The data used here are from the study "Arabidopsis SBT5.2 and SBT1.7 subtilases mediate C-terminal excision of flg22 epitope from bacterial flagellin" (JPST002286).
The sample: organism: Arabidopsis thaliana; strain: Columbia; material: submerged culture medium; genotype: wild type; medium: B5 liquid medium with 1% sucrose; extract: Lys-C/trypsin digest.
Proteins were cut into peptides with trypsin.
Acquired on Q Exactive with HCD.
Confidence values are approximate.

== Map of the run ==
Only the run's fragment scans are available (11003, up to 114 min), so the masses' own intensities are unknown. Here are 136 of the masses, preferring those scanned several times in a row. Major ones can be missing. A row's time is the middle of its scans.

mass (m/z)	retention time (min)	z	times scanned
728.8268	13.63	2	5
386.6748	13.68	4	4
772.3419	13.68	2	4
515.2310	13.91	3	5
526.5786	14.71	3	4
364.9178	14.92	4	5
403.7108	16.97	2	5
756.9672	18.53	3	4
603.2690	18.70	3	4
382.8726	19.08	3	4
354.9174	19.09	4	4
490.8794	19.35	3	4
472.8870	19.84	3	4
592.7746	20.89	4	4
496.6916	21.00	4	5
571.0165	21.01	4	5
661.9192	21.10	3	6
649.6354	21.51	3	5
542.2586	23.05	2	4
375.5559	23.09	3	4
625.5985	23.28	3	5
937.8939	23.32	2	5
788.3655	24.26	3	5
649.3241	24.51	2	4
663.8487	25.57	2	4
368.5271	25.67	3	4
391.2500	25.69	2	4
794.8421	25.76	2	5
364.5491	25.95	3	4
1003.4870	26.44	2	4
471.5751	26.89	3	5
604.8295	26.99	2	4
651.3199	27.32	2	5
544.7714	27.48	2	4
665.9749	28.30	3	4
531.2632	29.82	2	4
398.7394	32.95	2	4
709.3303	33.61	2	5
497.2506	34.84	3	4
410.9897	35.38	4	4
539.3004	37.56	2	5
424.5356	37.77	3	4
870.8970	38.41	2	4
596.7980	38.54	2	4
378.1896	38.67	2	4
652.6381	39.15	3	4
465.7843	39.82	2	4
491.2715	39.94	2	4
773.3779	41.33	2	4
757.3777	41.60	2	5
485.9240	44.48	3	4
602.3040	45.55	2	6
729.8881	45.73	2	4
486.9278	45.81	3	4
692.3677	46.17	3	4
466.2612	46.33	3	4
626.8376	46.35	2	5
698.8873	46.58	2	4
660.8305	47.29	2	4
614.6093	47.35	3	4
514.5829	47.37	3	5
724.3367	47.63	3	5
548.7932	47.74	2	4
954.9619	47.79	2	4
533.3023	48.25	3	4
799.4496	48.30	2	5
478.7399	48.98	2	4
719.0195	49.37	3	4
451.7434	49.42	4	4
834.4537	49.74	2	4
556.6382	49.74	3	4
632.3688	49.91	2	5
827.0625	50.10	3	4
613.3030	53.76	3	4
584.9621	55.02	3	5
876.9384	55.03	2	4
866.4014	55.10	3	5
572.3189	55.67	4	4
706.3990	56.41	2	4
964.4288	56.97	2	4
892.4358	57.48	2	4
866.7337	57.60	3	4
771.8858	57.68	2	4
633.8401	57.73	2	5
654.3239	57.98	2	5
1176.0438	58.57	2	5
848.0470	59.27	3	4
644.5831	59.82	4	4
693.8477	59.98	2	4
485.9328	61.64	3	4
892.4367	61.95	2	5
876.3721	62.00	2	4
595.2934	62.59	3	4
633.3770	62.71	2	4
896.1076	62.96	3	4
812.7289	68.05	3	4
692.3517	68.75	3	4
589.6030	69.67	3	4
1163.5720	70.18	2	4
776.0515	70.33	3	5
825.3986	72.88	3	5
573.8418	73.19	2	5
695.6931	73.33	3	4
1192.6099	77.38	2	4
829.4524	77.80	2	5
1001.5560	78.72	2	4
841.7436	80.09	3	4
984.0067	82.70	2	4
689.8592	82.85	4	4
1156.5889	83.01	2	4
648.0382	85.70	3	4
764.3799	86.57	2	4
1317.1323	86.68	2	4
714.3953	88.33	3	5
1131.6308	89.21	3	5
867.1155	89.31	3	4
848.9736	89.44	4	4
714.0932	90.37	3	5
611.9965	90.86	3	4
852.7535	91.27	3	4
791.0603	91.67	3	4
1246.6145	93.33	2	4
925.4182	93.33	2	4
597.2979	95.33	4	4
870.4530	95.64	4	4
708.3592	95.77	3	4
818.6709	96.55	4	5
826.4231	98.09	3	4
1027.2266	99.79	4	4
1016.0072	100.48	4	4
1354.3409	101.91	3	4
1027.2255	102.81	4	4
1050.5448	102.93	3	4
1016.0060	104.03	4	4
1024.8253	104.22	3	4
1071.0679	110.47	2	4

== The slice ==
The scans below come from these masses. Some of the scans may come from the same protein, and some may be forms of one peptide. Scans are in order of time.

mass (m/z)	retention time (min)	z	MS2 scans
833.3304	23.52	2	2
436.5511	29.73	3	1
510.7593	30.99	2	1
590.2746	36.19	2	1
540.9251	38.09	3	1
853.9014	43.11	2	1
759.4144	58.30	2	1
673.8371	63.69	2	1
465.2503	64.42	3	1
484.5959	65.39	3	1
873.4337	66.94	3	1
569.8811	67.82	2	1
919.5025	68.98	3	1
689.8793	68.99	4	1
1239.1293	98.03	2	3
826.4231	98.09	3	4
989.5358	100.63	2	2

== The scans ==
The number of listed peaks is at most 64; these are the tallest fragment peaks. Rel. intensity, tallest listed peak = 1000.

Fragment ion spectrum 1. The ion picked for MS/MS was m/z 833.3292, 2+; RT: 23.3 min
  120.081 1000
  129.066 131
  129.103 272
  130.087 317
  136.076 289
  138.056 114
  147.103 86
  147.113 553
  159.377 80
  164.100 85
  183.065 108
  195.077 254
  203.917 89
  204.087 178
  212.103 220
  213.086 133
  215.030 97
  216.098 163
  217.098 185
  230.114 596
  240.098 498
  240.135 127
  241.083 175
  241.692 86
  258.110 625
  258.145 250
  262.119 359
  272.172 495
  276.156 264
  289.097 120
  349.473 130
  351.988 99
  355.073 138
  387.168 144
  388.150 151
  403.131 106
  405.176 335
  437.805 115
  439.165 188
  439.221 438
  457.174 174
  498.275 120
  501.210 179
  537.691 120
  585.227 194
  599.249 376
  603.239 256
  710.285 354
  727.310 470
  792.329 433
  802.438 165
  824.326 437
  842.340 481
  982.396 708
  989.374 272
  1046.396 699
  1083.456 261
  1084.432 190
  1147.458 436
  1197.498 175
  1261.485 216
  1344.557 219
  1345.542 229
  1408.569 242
Top hit: QEFNTGM[Oxidation]DQC[Carbamidomethyl]YEK
Est. probability: 0.99
Protein: Inactive GDSL esterase/lipase-like protein 23 (GLL23, Q8W4H8, Arabidopsis thaliana)
Ions assigned: {"147.113": "y1", "276.156": "y2", "439.221": "y3", "599.249": "y4", "727.310": "y5", "842.340": "y6", "989.374": "y7", "1046.396": "y8", "1261.485": "y10", "258.110": "b2", "405.176": "b3", "824.326": "b7", "129.103": "y1-H2O", "130.087": "y1-NH3", "258.145": "y2-H2O", "710.285": "y5-NH3", "982.396": "y8-CH4SO", "1344.557": "y11-CH4SO", "240.098": "b2-H2O", "241.083": "b2-NH3", "387.168": "b3-H2O", "388.150": "b3-NH3", "501.210": "b4-H2O", "603.239": "b5-NH3", "230.114": "a2", "216.098": "int. NT", "262.119": "int. FN", "289.097": "int. QC[Carbamidomethyl]", "120.081": "imm. F", "136.076": "imm. Y"}

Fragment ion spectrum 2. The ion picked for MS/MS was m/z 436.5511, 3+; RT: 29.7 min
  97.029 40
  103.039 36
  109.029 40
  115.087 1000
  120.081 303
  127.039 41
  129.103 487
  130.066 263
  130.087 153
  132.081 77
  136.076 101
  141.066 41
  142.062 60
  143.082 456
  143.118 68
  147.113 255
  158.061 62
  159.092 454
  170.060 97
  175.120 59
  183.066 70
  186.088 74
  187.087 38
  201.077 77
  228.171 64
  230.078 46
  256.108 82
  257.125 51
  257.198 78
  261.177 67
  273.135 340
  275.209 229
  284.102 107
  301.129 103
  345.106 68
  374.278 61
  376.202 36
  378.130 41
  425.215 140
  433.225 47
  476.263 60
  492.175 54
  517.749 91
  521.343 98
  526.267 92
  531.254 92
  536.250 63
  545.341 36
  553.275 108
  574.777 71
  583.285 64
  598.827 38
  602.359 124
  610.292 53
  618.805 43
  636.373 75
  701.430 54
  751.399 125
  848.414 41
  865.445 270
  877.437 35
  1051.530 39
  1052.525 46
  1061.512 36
Top hit: AANWNDDFVKK
Est. probability: 0.99
Protein: Inactive GDSL esterase/lipase-like protein 23 (GLL23, Q8W4H8, Arabidopsis thaliana)
Ions assigned: {"147.113": "y1", "275.209": "y2", "374.278": "y3", "521.343": "y4", "261.177": "y4^2", "636.373": "y5", "751.399": "y6", "376.202": "y6^2", "865.445": "y7", "433.225": "y7^2", "1051.530": "y8", "526.267": "y8^2", "583.285": "y9^2", "618.805": "y10^2", "143.082": "b2", "257.125": "b3", "129.103": "y1-H2O", "130.087": "y1-NH3", "257.198": "y2-H2O", "848.414": "y7-NH3", "517.749": "y8-NH3^2", "574.777": "y9-NH3^2", "610.292": "y10-NH3^2", "115.087": "a2", "186.088": "int. AN", "228.171": "int. VK", "230.078": "int. ND", "273.135": "int. NW-CO", "301.129": "int. NW", "345.106": "int. NDD", "378.130": "int. DDF", "492.175": "int. NDDF", "120.081": "imm. F", "159.092": "imm. W", "1052.525": "y8 isotope"}

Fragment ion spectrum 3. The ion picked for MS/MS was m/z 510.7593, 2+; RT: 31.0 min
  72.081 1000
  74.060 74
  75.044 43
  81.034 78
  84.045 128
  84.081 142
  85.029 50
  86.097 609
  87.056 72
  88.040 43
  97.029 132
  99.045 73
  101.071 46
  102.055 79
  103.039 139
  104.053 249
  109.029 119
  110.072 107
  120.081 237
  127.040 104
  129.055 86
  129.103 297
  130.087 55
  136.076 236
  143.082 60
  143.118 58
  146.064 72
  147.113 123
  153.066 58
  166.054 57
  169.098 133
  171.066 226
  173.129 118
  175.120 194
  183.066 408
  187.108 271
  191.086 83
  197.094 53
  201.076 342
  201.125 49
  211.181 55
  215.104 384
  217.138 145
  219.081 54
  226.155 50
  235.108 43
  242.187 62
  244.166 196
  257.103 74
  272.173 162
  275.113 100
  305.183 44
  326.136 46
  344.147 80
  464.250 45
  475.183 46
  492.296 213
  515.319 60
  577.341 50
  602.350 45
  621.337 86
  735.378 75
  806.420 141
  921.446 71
Top hit: VDANEGFLR
Est. probability: 0.99
Protein: Beta-galactosidase 1 (BGAL1, Q9SCW1, Arabidopsis thaliana)
Ions assigned: {"175.120": "y1", "492.296": "y4", "621.337": "y5", "735.378": "y6", "806.420": "y7", "921.446": "y8", "215.104": "b2", "197.094": "b2-H2O", "187.108": "a2", "72.081": "imm. V", "84.045": "imm. E-H2O", "86.097": "imm. L/I", "87.056": "imm. N", "88.040": "imm. D", "102.055": "imm. E", "120.081": "imm. F"}

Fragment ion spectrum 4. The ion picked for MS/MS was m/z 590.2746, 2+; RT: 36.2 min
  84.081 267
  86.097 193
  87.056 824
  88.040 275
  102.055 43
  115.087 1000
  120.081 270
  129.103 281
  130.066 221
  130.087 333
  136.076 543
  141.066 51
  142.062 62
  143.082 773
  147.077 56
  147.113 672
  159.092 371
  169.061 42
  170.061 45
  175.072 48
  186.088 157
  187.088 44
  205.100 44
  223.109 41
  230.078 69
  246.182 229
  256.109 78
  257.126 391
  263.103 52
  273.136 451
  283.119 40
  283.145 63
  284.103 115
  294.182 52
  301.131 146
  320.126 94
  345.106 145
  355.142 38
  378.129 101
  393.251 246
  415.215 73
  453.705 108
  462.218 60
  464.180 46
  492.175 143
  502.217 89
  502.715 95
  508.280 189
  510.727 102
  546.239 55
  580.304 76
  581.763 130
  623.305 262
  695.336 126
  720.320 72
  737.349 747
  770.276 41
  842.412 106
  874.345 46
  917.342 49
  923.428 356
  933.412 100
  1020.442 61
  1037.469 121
Compared with scan 2, the neutral mass is about 128.10 Da lighter. Recurring here: scan 2's b2, b3 and y1. Shifted by that mass: scan 2's y3 to 246.182 (y2 here), y4 to 393.251 (y3 here), y5 to 508.280 (y4 here), y6 to 623.305 (y5 here), y7 to 737.349 (y6 here).
Top hit: AANWNDDFVK
Est. probability: 0.99
Protein: Inactive GDSL esterase/lipase-like protein 23 (GLL23, Q8W4H8, Arabidopsis thaliana)
Ions assigned: {"147.113": "y1", "246.182": "y2", "393.251": "y3", "508.280": "y4", "623.305": "y5", "737.349": "y6", "923.428": "y7", "462.218": "y7^2", "1037.469": "y8", "143.082": "b2", "257.126": "b3", "129.103": "y1-H2O", "130.087": "y1-NH3", "720.320": "y6-NH3", "453.705": "y7-NH3^2", "1020.442": "y8-NH3", "510.727": "y8-NH3^2", "546.239": "y9-NH3^2", "770.276": "b7-NH3", "917.342": "b8-NH3", "115.087": "a2", "581.763": "p-NH3^2", "186.088": "int. AN", "230.078": "int. ND", "263.103": "int. DF", "273.136": "int. NW-CO", "301.131": "int. NW", "345.106": "int. NDD", "378.129": "int. DDF", "492.175": "int. NDDF", "84.081": "imm. K-NH3", "87.056": "imm. N", "88.040": "imm. D", "120.081": "imm. F", "159.092": "imm. W"}

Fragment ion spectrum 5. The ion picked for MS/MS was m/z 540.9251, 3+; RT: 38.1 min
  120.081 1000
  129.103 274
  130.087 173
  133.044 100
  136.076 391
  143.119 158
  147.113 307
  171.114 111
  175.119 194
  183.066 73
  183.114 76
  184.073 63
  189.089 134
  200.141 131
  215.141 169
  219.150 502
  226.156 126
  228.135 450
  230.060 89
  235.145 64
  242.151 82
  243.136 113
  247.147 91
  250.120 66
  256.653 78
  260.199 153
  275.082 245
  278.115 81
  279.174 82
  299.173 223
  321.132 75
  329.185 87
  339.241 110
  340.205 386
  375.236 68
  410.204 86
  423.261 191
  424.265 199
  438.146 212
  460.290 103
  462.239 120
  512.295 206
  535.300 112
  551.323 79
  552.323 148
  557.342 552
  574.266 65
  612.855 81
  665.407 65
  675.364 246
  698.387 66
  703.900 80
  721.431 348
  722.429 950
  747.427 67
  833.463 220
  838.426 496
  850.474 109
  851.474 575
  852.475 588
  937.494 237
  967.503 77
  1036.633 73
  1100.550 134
Top hit: FVC[Carbamidomethyl]NYVYYHSLR
Est. probability: 0.99
Protein: F28C11.8 (Q9LQD2, Arabidopsis thaliana)
Ions assigned: {"175.119": "y1", "375.236": "y3", "512.295": "y4", "256.653": "y4^2", "675.364": "y5", "838.426": "y6", "937.494": "y7", "1100.550": "y8", "247.147": "b2", "219.150": "a2", "438.146": "int. C[Carbamidomethyl]NY", "120.081": "imm. F", "133.044": "imm. C(cam)", "136.076": "imm. Y"}

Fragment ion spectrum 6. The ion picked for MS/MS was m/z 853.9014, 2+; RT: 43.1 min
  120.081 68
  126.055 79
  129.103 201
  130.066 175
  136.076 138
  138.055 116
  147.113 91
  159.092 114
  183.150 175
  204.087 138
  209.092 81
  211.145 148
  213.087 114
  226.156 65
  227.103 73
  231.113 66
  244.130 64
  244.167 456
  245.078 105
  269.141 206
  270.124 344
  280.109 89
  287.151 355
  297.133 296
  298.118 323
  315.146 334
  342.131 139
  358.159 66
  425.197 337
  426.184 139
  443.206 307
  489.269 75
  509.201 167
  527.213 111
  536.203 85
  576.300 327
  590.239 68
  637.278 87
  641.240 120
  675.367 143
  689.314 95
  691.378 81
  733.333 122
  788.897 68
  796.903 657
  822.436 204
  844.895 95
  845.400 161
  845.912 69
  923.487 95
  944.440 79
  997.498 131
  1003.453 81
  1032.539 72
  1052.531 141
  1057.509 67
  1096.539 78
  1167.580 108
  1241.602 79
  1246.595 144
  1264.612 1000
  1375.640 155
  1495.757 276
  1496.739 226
Top hit: QWQPDETFVSSGTPK
Est. probability: 0.99
Protein: At3g05990 (LLR3, Q9SFG3, Arabidopsis thaliana)
Ions assigned: {"147.113": "y1", "244.167": "y2", "489.269": "y5", "576.300": "y6", "675.367": "y7", "822.436": "y8", "923.487": "y9", "1052.531": "y10", "1264.612": "y12", "315.146": "b2", "443.206": "b3", "129.103": "y1-H2O", "226.156": "y2-H2O", "1246.595": "y12-H2O", "1375.640": "y13-NH3", "297.133": "b2-H2O", "298.118": "b2-NH3", "425.197": "b3-H2O", "637.278": "b5-H2O", "287.151": "a2", "844.895": "p-H2O^2", "845.400": "p-NH3^2", "213.087": "int. PD", "245.078": "int. DE", "342.131": "int. PDE", "689.314": "int. PDETFV", "120.081": "imm. F", "159.092": "imm. W"}

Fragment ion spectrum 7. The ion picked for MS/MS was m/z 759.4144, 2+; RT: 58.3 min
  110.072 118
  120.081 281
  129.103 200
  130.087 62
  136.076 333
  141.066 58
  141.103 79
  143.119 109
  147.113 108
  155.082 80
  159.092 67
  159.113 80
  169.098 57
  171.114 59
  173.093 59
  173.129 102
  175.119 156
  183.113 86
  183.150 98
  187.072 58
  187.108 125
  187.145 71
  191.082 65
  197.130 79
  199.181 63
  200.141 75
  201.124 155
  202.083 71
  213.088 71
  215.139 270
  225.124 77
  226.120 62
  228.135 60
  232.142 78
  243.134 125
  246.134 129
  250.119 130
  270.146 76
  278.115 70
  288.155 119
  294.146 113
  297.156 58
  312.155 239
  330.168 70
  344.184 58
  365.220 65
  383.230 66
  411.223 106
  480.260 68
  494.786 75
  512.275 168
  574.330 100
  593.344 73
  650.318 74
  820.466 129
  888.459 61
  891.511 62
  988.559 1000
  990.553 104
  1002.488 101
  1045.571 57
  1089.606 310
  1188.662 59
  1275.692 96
Top hit: ELSVTPAGAVIFASR
Est. probability: 0.90
Protein: At3g05990 (LLR3, Q9SFG3, Arabidopsis thaliana)
Ions assigned: {"175.119": "y1", "480.260": "y4", "593.344": "y5", "820.466": "y8", "891.511": "y9", "988.559": "y10", "494.786": "y10^2", "1089.606": "y11", "1188.662": "y12", "1275.692": "y13", "243.134": "b2", "330.168": "b3", "225.124": "b2-H2O", "312.155": "b3-H2O", "411.223": "b4-H2O", "512.275": "b5-H2O", "215.139": "a2", "141.103": "int. PA-CO", "143.119": "int. AV-CO", "159.113": "int. SV-CO", "169.098": "int. PA", "171.114": "int. AV", "173.129": "int. LS-CO", "183.113": "int. LS-H2O", "187.108": "int. SV", "201.124": "int. LS", "226.120": "int. PAG", "228.135": "int. GAV", "270.146": "int. TPA", "288.155": "int. SVT", "297.156": "int. PAGA", "120.081": "imm. F"}

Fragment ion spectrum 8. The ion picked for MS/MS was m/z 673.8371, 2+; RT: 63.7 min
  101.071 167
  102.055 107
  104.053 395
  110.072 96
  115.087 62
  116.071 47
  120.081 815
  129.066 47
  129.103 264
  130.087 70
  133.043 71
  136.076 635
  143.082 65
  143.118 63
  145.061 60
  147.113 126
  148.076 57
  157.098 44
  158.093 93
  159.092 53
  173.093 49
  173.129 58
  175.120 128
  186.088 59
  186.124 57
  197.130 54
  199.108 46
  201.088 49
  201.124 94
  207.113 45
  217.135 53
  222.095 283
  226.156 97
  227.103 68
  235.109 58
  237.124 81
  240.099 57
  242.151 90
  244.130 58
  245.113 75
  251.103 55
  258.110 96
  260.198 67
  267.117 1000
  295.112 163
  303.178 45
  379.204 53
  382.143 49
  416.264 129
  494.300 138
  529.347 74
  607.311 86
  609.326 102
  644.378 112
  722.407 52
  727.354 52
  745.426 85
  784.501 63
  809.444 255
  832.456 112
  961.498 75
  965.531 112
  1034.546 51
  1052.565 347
Top hit: MYSGVSLDSFLK
Est. probability: 0.99
Protein: Histidinol dehydrogenase, chloroplastic (HISN8, Q9C5U8, Arabidopsis thaliana)
Ions assigned: {"147.113": "y1", "260.198": "y2", "494.300": "y4", "609.326": "y5", "722.407": "y6", "809.444": "y7", "965.531": "y9", "1052.565": "y10", "295.112": "b2", "382.143": "b3", "129.103": "y1-H2O", "130.087": "y1-NH3", "1034.546": "y10-H2O", "267.117": "a2", "145.061": "int. SG", "157.098": "int. GV", "173.129": "int. SL-CO", "201.124": "int. SL", "207.113": "int. SF-CO", "235.109": "int. SF", "244.130": "int. SGV", "251.103": "int. YS", "104.053": "imm. M", "120.081": "imm. F", "136.076": "imm. Y"}

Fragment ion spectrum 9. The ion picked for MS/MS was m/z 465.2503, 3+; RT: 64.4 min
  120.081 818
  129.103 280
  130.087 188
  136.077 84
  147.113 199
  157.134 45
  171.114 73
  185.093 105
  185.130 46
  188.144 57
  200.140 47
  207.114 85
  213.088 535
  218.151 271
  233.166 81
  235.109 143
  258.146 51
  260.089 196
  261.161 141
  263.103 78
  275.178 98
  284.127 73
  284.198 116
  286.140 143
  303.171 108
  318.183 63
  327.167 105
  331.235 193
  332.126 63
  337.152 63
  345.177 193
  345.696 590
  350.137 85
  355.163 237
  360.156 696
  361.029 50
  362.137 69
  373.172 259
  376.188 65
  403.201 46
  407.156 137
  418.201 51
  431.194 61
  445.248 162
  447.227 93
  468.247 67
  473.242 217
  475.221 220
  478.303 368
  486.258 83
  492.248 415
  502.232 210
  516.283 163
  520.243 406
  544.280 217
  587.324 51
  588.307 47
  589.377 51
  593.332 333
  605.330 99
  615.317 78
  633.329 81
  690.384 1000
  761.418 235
Top hit: FSDGLIAPDFLAK
Est. probability: 0.99
Protein: Inactive GDSL esterase/lipase-like protein 23 (GLL23, Q8W4H8, Arabidopsis thaliana)
Ions assigned: {"147.113": "y1", "218.151": "y2", "331.235": "y3", "478.303": "y4", "593.332": "y5", "690.384": "y6", "345.696": "y6^2", "761.418": "y7", "235.109": "b2", "350.137": "b3", "407.156": "b4", "520.243": "b5", "633.329": "b6", "129.103": "y1-H2O", "130.087": "y1-NH3", "200.140": "y2-H2O", "332.126": "b3-H2O", "502.232": "b5-H2O", "615.317": "b6-H2O", "207.114": "a2", "492.248": "a5", "605.330": "a6", "157.134": "int. IA-CO", "171.114": "int. GL", "185.093": "int. PD-CO", "185.130": "int. IA", "213.088": "int. PD", "233.166": "int. FL-CO", "260.089": "int. SDG", "261.161": "int. FL", "263.103": "int. DF", "284.127": "int. APD", "284.198": "int. GLI", "286.140": "int. DGL", "360.156": "int. PDF", "373.172": "int. SDGL", "376.188": "int. DFL", "431.194": "int. APDF", "447.227": "int. DFLA", "473.242": "int. PDFL", "544.280": "int. PDFLA", "120.081": "imm. F"}

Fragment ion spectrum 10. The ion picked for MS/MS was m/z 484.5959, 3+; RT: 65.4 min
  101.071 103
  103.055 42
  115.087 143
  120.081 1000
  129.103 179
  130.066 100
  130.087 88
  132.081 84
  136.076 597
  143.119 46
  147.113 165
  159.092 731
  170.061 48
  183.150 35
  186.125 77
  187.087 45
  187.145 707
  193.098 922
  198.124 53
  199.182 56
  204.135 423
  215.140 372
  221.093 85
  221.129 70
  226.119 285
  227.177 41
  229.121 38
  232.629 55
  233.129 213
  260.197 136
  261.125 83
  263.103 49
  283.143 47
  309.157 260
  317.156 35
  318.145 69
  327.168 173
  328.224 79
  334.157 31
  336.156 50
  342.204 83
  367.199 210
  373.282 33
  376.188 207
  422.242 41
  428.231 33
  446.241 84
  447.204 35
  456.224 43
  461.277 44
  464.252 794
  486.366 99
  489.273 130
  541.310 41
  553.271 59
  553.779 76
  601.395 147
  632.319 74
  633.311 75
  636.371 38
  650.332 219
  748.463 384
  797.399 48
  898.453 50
Top hit: TLLPQTFWPYGK picked at isotope +1
Est. probability: 0.99
Protein: Inactive GDSL esterase/lipase-like protein 23 (GLL23, Q8W4H8, Arabidopsis thaliana)
Ions assigned: {"147.113": "y1", "204.135": "y2", "367.199": "y3", "464.252": "y4", "232.629": "y4^2", "650.332": "y5", "797.399": "y6", "898.453": "y7", "215.140": "b2", "328.224": "b3", "129.103": "y1-H2O", "130.087": "y1-NH3", "186.125": "y2-H2O", "446.241": "y4-H2O", "633.311": "y5-NH3", "317.156": "y5-NH3^2", "636.371": "b6-H2O", "187.145": "a2", "193.098": "int. YG-CO", "198.124": "int. PQ-CO", "199.182": "int. LL-CO", "221.093": "int. YG", "226.119": "int. PQ", "227.177": "int. LL", "233.129": "int. PY-CO", "261.125": "int. PY", "309.157": "int. PQT-H2O", "318.145": "int. PYG", "327.168": "int. PQT", "334.157": "int. FW", "447.204": "int. WPY", "101.071": "imm. Q", "120.081": "imm. F", "136.076": "imm. Y", "159.092": "imm. W"}

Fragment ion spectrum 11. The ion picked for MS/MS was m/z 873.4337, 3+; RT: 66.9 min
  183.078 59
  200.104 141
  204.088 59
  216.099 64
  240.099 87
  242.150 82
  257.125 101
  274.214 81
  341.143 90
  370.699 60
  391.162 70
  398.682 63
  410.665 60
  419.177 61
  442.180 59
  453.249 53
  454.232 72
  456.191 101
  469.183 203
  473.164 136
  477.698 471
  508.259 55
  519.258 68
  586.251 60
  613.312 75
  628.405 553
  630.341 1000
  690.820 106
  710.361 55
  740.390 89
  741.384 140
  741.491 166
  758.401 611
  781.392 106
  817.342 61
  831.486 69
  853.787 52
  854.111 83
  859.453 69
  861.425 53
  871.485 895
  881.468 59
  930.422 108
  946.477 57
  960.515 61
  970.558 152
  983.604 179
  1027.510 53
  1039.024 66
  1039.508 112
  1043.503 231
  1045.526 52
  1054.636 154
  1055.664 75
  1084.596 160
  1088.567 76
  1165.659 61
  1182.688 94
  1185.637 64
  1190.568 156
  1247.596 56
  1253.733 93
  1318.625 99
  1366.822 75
Top hit: AQEM[Oxidation]FGHLLFGADTNVIQPMNIR
Est. probability: 0.99
Protein: Inactive GDSL esterase/lipase-like protein 23 (GLL23, Q8W4H8, Arabidopsis thaliana)
Ions assigned: {"630.341": "y5", "758.401": "y6", "871.485": "y7", "970.558": "y8", "1084.596": "y9", "1185.637": "y10", "200.104": "b2", "817.342": "b7", "930.422": "b8", "1043.503": "b9", "1190.568": "b10", "1247.596": "b11", "1318.625": "b12", "613.312": "y5-NH3", "741.384": "y6-NH3", "183.078": "b2-NH3", "216.099": "int. TN", "242.150": "int. IQ", "391.162": "int. FGAD"}

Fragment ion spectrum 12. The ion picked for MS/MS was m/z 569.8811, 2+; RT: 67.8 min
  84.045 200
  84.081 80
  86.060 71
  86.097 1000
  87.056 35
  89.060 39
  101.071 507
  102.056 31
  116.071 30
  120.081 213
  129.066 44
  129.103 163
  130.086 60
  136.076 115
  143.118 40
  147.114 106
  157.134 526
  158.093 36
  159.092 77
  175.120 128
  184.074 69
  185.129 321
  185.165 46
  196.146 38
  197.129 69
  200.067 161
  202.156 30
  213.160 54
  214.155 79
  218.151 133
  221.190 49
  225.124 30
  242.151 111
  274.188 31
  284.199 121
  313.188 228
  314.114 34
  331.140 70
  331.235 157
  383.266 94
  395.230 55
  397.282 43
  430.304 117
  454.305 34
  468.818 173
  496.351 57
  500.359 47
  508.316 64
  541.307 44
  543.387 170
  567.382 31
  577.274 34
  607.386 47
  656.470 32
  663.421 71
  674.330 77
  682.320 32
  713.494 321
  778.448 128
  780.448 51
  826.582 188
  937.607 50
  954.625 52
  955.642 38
Top hit: ALQLGLLVLAK
Est. probability: 0.99
Protein: Acetyl-CoA acetyltransferase 2 (ACCT2, Q8S4Y1, Arabidopsis thaliana)
Ions assigned: {"147.114": "y1", "218.151": "y2", "331.235": "y3", "430.304": "y4", "543.387": "y5", "656.470": "y6", "713.494": "y7", "826.582": "y8", "954.625": "y9", "185.129": "b2", "313.188": "b3", "129.103": "y1-H2O", "130.086": "y1-NH3", "937.607": "y9-NH3", "157.134": "a2", "185.165": "int. LV-CO", "213.160": "int. LV", "214.155": "int. LQ-CO", "242.151": "int. LQ", "284.199": "int. LGL", "383.266": "int. GLLV", "397.282": "int. LGLL", "84.045": "imm. Q-NH3", "84.081": "imm. K-NH3", "86.097": "imm. L/I", "101.071": "imm. Q"}

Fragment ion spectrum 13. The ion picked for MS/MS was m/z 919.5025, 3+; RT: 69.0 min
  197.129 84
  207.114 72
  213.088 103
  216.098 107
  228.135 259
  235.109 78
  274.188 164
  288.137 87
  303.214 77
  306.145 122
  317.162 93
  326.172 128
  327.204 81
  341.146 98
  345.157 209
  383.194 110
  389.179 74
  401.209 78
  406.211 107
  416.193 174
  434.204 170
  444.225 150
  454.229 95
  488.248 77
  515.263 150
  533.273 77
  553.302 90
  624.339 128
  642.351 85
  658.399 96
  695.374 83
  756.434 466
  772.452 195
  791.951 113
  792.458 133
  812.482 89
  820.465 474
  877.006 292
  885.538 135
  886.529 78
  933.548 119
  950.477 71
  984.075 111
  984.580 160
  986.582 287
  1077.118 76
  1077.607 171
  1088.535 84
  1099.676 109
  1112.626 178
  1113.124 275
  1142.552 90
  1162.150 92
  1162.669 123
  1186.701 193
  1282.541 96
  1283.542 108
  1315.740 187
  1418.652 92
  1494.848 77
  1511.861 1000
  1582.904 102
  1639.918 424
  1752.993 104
Top hit: GASFAVADATLLGAPVESLTLNQQVRK
Est. probability: 0.99
Protein: Inactive GDSL esterase/lipase-like protein 23 (GLL23, Q8W4H8, Arabidopsis thaliana)
Ions assigned: {"303.214": "y2", "658.399": "y5", "772.452": "y6", "885.538": "y7", "986.582": "y8", "1099.676": "y9", "1186.701": "y10", "1315.740": "y11", "1511.861": "y13", "756.434": "y13^2", "1582.904": "y14", "791.951": "y14^2", "1639.918": "y15", "820.465": "y15^2", "1752.993": "y16", "877.006": "y16^2", "933.548": "y17^2", "984.075": "y18^2", "1077.118": "y20^2", "1112.626": "y21^2", "1162.150": "y22^2", "216.098": "b3", "434.204": "b5", "533.273": "b6", "1494.848": "y13-NH3", "345.157": "b4-H2O", "416.193": "b5-H2O", "515.263": "b6-H2O", "406.211": "a5", "197.129": "int. PV", "207.114": "int. SF-CO", "228.135": "int. LN", "235.109": "int. SF", "288.137": "int. ASF-H2O", "306.145": "int. ASF", "326.172": "int. PVE", "792.458": "y14^2 isotope", "984.580": "y18^2 isotope", "1113.124": "y21^2 isotope"}

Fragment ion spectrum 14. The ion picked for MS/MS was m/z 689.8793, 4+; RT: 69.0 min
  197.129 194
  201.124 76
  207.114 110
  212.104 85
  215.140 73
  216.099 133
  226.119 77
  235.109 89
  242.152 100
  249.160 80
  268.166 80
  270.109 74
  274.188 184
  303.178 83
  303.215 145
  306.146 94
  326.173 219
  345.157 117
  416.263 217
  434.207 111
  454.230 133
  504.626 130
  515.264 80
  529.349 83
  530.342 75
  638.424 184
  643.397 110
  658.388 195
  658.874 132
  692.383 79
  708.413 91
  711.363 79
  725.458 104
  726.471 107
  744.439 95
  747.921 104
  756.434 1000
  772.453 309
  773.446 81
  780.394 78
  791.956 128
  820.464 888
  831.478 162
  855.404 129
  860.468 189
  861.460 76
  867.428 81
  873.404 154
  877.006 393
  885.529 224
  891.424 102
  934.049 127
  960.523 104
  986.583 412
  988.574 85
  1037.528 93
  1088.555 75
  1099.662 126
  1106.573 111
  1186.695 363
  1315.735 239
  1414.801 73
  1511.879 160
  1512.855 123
Same neutral mass as scan 13, at another charge and at about the same time. Recurring here: scan 13's y9, y10, y11, y13, y13^2, y14^2, y15^2 and y16^2.
Top hit: GASFAVADATLLGAPVESLTLNQQVRK
Est. probability: 0.99
Protein: Inactive GDSL esterase/lipase-like protein 23 (GLL23, Q8W4H8, Arabidopsis thaliana)
Ions assigned: {"303.215": "y2", "530.342": "y4", "772.453": "y6", "885.529": "y7", "986.583": "y8", "1099.662": "y9", "1186.695": "y10", "1315.735": "y11", "1414.801": "y12", "1511.879": "y13", "756.434": "y13^2", "504.626": "y13^3", "791.956": "y14^2", "820.464": "y15^2", "877.006": "y16^2", "216.099": "b3", "434.207": "b5", "891.424": "b10", "747.921": "y13-NH3^2", "345.157": "b4-H2O", "515.264": "b6-H2O", "873.404": "b10-H2O", "197.129": "int. PV", "201.124": "int. SL", "207.114": "int. SF-CO", "215.140": "int. TL", "226.119": "int. GAP", "235.109": "int. SF", "242.152": "int. AVA", "268.166": "int. APV", "306.146": "int. ASF", "326.173": "int. PVE"}

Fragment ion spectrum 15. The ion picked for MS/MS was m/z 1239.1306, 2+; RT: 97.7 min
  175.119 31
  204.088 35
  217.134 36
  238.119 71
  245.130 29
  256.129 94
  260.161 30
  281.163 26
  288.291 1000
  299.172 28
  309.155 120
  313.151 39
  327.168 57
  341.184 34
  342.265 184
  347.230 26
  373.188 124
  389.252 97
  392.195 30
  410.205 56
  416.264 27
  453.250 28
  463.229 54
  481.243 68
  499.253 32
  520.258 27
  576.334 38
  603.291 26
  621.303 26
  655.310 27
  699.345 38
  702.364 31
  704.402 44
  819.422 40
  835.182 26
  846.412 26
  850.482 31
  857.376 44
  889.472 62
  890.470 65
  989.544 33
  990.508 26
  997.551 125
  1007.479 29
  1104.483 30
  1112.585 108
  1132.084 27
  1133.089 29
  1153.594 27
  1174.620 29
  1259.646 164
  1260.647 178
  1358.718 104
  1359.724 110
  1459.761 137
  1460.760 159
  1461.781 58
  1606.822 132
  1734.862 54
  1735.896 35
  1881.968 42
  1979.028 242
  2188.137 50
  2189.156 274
Top hit: TAPASAPFQFTVFDFYNAILTR
Est. probability: 0.99
Protein: Inactive GDSL esterase/lipase-like protein 23 (GLL23, Q8W4H8, Arabidopsis thaliana)
Ions assigned: {"175.119": "y1", "389.252": "y3", "850.482": "y7", "997.551": "y8", "1112.585": "y9", "1259.646": "y10", "1358.718": "y11", "1459.761": "y12", "1606.822": "y13", "1881.968": "y15", "1979.028": "y16", "341.184": "b4", "499.253": "b6", "410.205": "b5-H2O", "481.243": "b6-H2O", "238.119": "int. PAS-H2O", "256.129": "int. PAS", "299.172": "int. NAI", "327.168": "int. APAS", "373.188": "int. PFQ", "520.258": "int. PFQF", "621.303": "int. PFQFT", "1260.647": "y10 isotope", "1359.724": "y11 isotope", "1460.760": "y12 isotope"}

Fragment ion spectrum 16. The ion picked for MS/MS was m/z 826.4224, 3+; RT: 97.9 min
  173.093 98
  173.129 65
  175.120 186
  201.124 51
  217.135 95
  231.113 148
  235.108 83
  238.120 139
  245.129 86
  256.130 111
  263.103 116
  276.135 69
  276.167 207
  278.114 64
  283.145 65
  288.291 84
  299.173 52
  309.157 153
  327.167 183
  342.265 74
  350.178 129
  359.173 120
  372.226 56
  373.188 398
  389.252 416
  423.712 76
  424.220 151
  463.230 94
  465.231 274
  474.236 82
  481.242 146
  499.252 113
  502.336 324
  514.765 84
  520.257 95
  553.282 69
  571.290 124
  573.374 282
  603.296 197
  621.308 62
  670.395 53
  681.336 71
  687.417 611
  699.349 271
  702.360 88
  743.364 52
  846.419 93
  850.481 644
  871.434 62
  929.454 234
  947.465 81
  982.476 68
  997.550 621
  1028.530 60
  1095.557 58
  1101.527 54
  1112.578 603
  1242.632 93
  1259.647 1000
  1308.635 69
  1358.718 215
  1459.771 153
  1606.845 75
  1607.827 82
The same neutral mass as scan 15, in a different charge state and at about the same time. Recurring here: scan 15's y3, y7, y8, y9, y10, y11, y12 and y13.
Top hit: TAPASAPFQFTVFDFYNAILTR
Est. probability: 0.99
Protein: Inactive GDSL esterase/lipase-like protein 23 (GLL23, Q8W4H8, Arabidopsis thaliana)
Ions assigned: {"175.120": "y1", "276.167": "y2", "389.252": "y3", "502.336": "y4", "573.374": "y5", "687.417": "y6", "850.481": "y7", "997.550": "y8", "1112.578": "y9", "1259.647": "y10", "1358.718": "y11", "1459.771": "y12", "1606.845": "y13", "173.093": "b2", "499.252": "b6", "871.434": "b9", "372.226": "y3-NH3", "670.395": "y6-NH3", "1095.557": "y9-NH3", "481.242": "b6-H2O", "173.129": "int. TV-CO", "201.124": "int. TV", "217.135": "int. PF-CO", "235.108": "int. FD-CO", "238.120": "int. PAS-H2O", "245.129": "int. PF", "256.130": "int. PAS", "263.103": "int. FD", "276.135": "int. FQ", "278.114": "int. YN", "299.173": "int. NAI", "327.167": "int. APAS", "373.188": "int. PFQ", "424.220": "int. PASAP", "520.257": "int. PFQF", "571.290": "int. PASAPF", "621.308": "int. PFQFT"}

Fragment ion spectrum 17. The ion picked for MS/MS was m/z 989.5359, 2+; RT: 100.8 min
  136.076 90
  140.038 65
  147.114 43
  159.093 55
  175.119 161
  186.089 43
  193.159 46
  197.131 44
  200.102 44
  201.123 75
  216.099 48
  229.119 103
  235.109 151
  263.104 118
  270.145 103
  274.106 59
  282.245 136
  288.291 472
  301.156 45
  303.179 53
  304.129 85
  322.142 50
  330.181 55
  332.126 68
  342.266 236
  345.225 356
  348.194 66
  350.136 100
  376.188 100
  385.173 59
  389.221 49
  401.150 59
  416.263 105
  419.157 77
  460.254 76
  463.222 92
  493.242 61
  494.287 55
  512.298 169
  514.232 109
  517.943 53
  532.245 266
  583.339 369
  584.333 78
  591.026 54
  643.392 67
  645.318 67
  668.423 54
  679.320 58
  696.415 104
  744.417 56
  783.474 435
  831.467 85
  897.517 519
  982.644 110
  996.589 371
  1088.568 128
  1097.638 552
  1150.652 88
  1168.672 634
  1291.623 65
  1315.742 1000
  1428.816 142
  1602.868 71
Top hit: IDFSSIFATVNPIIDAVR
Est. probability: 0.99
Protein: Histidinol dehydrogenase, chloroplastic (HISN8, Q9C5U8, Arabidopsis thaliana)
Ions assigned: {"175.119": "y1", "345.225": "y3", "460.254": "y4", "783.474": "y7", "897.517": "y8", "996.589": "y9", "1097.638": "y10", "1168.672": "y11", "1315.742": "y12", "1428.816": "y13", "229.119": "b2", "376.188": "b3", "463.222": "b4", "1150.652": "y11-H2O", "532.245": "b5-H2O", "201.123": "a2", "348.194": "a3", "235.109": "int. FS", "263.104": "int. DF", "304.129": "int. FSS-H2O", "322.142": "int. FSS", "332.126": "int. DFS-H2O", "350.136": "int. DFS"}

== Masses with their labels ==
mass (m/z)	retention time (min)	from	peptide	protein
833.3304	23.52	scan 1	QEFNTGM[Oxidation]DQC[Carbamidomethyl]YEK	GLL23
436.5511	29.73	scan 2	AANWNDDFVKK	GLL23
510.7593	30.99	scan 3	VDANEGFLR	BGAL1
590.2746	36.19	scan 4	AANWNDDFVK	GLL23
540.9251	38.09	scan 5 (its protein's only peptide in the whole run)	FVC[Carbamidomethyl]NYVYYHSLR	F28C11.8 (Q9LQD2) (rests on one peptide)
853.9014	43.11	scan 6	QWQPDETFVSSGTPK	LLR3
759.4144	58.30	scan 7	ELSVTPAGAVIFASR	LLR3
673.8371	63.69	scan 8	MYSGVSLDSFLK	HISN8
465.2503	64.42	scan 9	FSDGLIAPDFLAK	GLL23
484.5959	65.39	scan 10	TLLPQTFWPYGK picked at isotope +1	GLL23
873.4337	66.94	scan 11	AQEM[Oxidation]FGHLLFGADTNVIQPMNIR	GLL23
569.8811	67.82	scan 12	ALQLGLLVLAK	ACCT2
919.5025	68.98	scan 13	GASFAVADATLLGAPVESLTLNQQVRK	GLL23
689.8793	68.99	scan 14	GASFAVADATLLGAPVESLTLNQQVRK	GLL23
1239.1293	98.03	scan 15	TAPASAPFQFTVFDFYNAILTR	GLL23
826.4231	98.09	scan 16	TAPASAPFQFTVFDFYNAILTR	GLL23
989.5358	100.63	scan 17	IDFSSIFATVNPIIDAVR	HISN8

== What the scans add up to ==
- Scans 1, 2, 4, 9, 10, 11, 13, 14, 15 and 16: 8 peptides of Inactive GDSL esterase/lipase-like protein 23 (GLL23, Q8W4H8, Arabidopsis thaliana). These scans cover residues 56-67, 76-88, 109-135, 141-151, 220-232, 254-275 and 330-352 of its 386 residues.
- Scans 6 and 7: 2 peptides of At3g05990 (LLR3, Q9SFG3, Arabidopsis thaliana). These scans cover residues 44-58 and 308-322 of its 517 residues.
- Scans 8 and 17: 2 peptides of Histidinol dehydrogenase, chloroplastic (HISN8, Q9C5U8, Arabidopsis thaliana). These scans cover residues 54-71 and 407-418 of its 466 residues.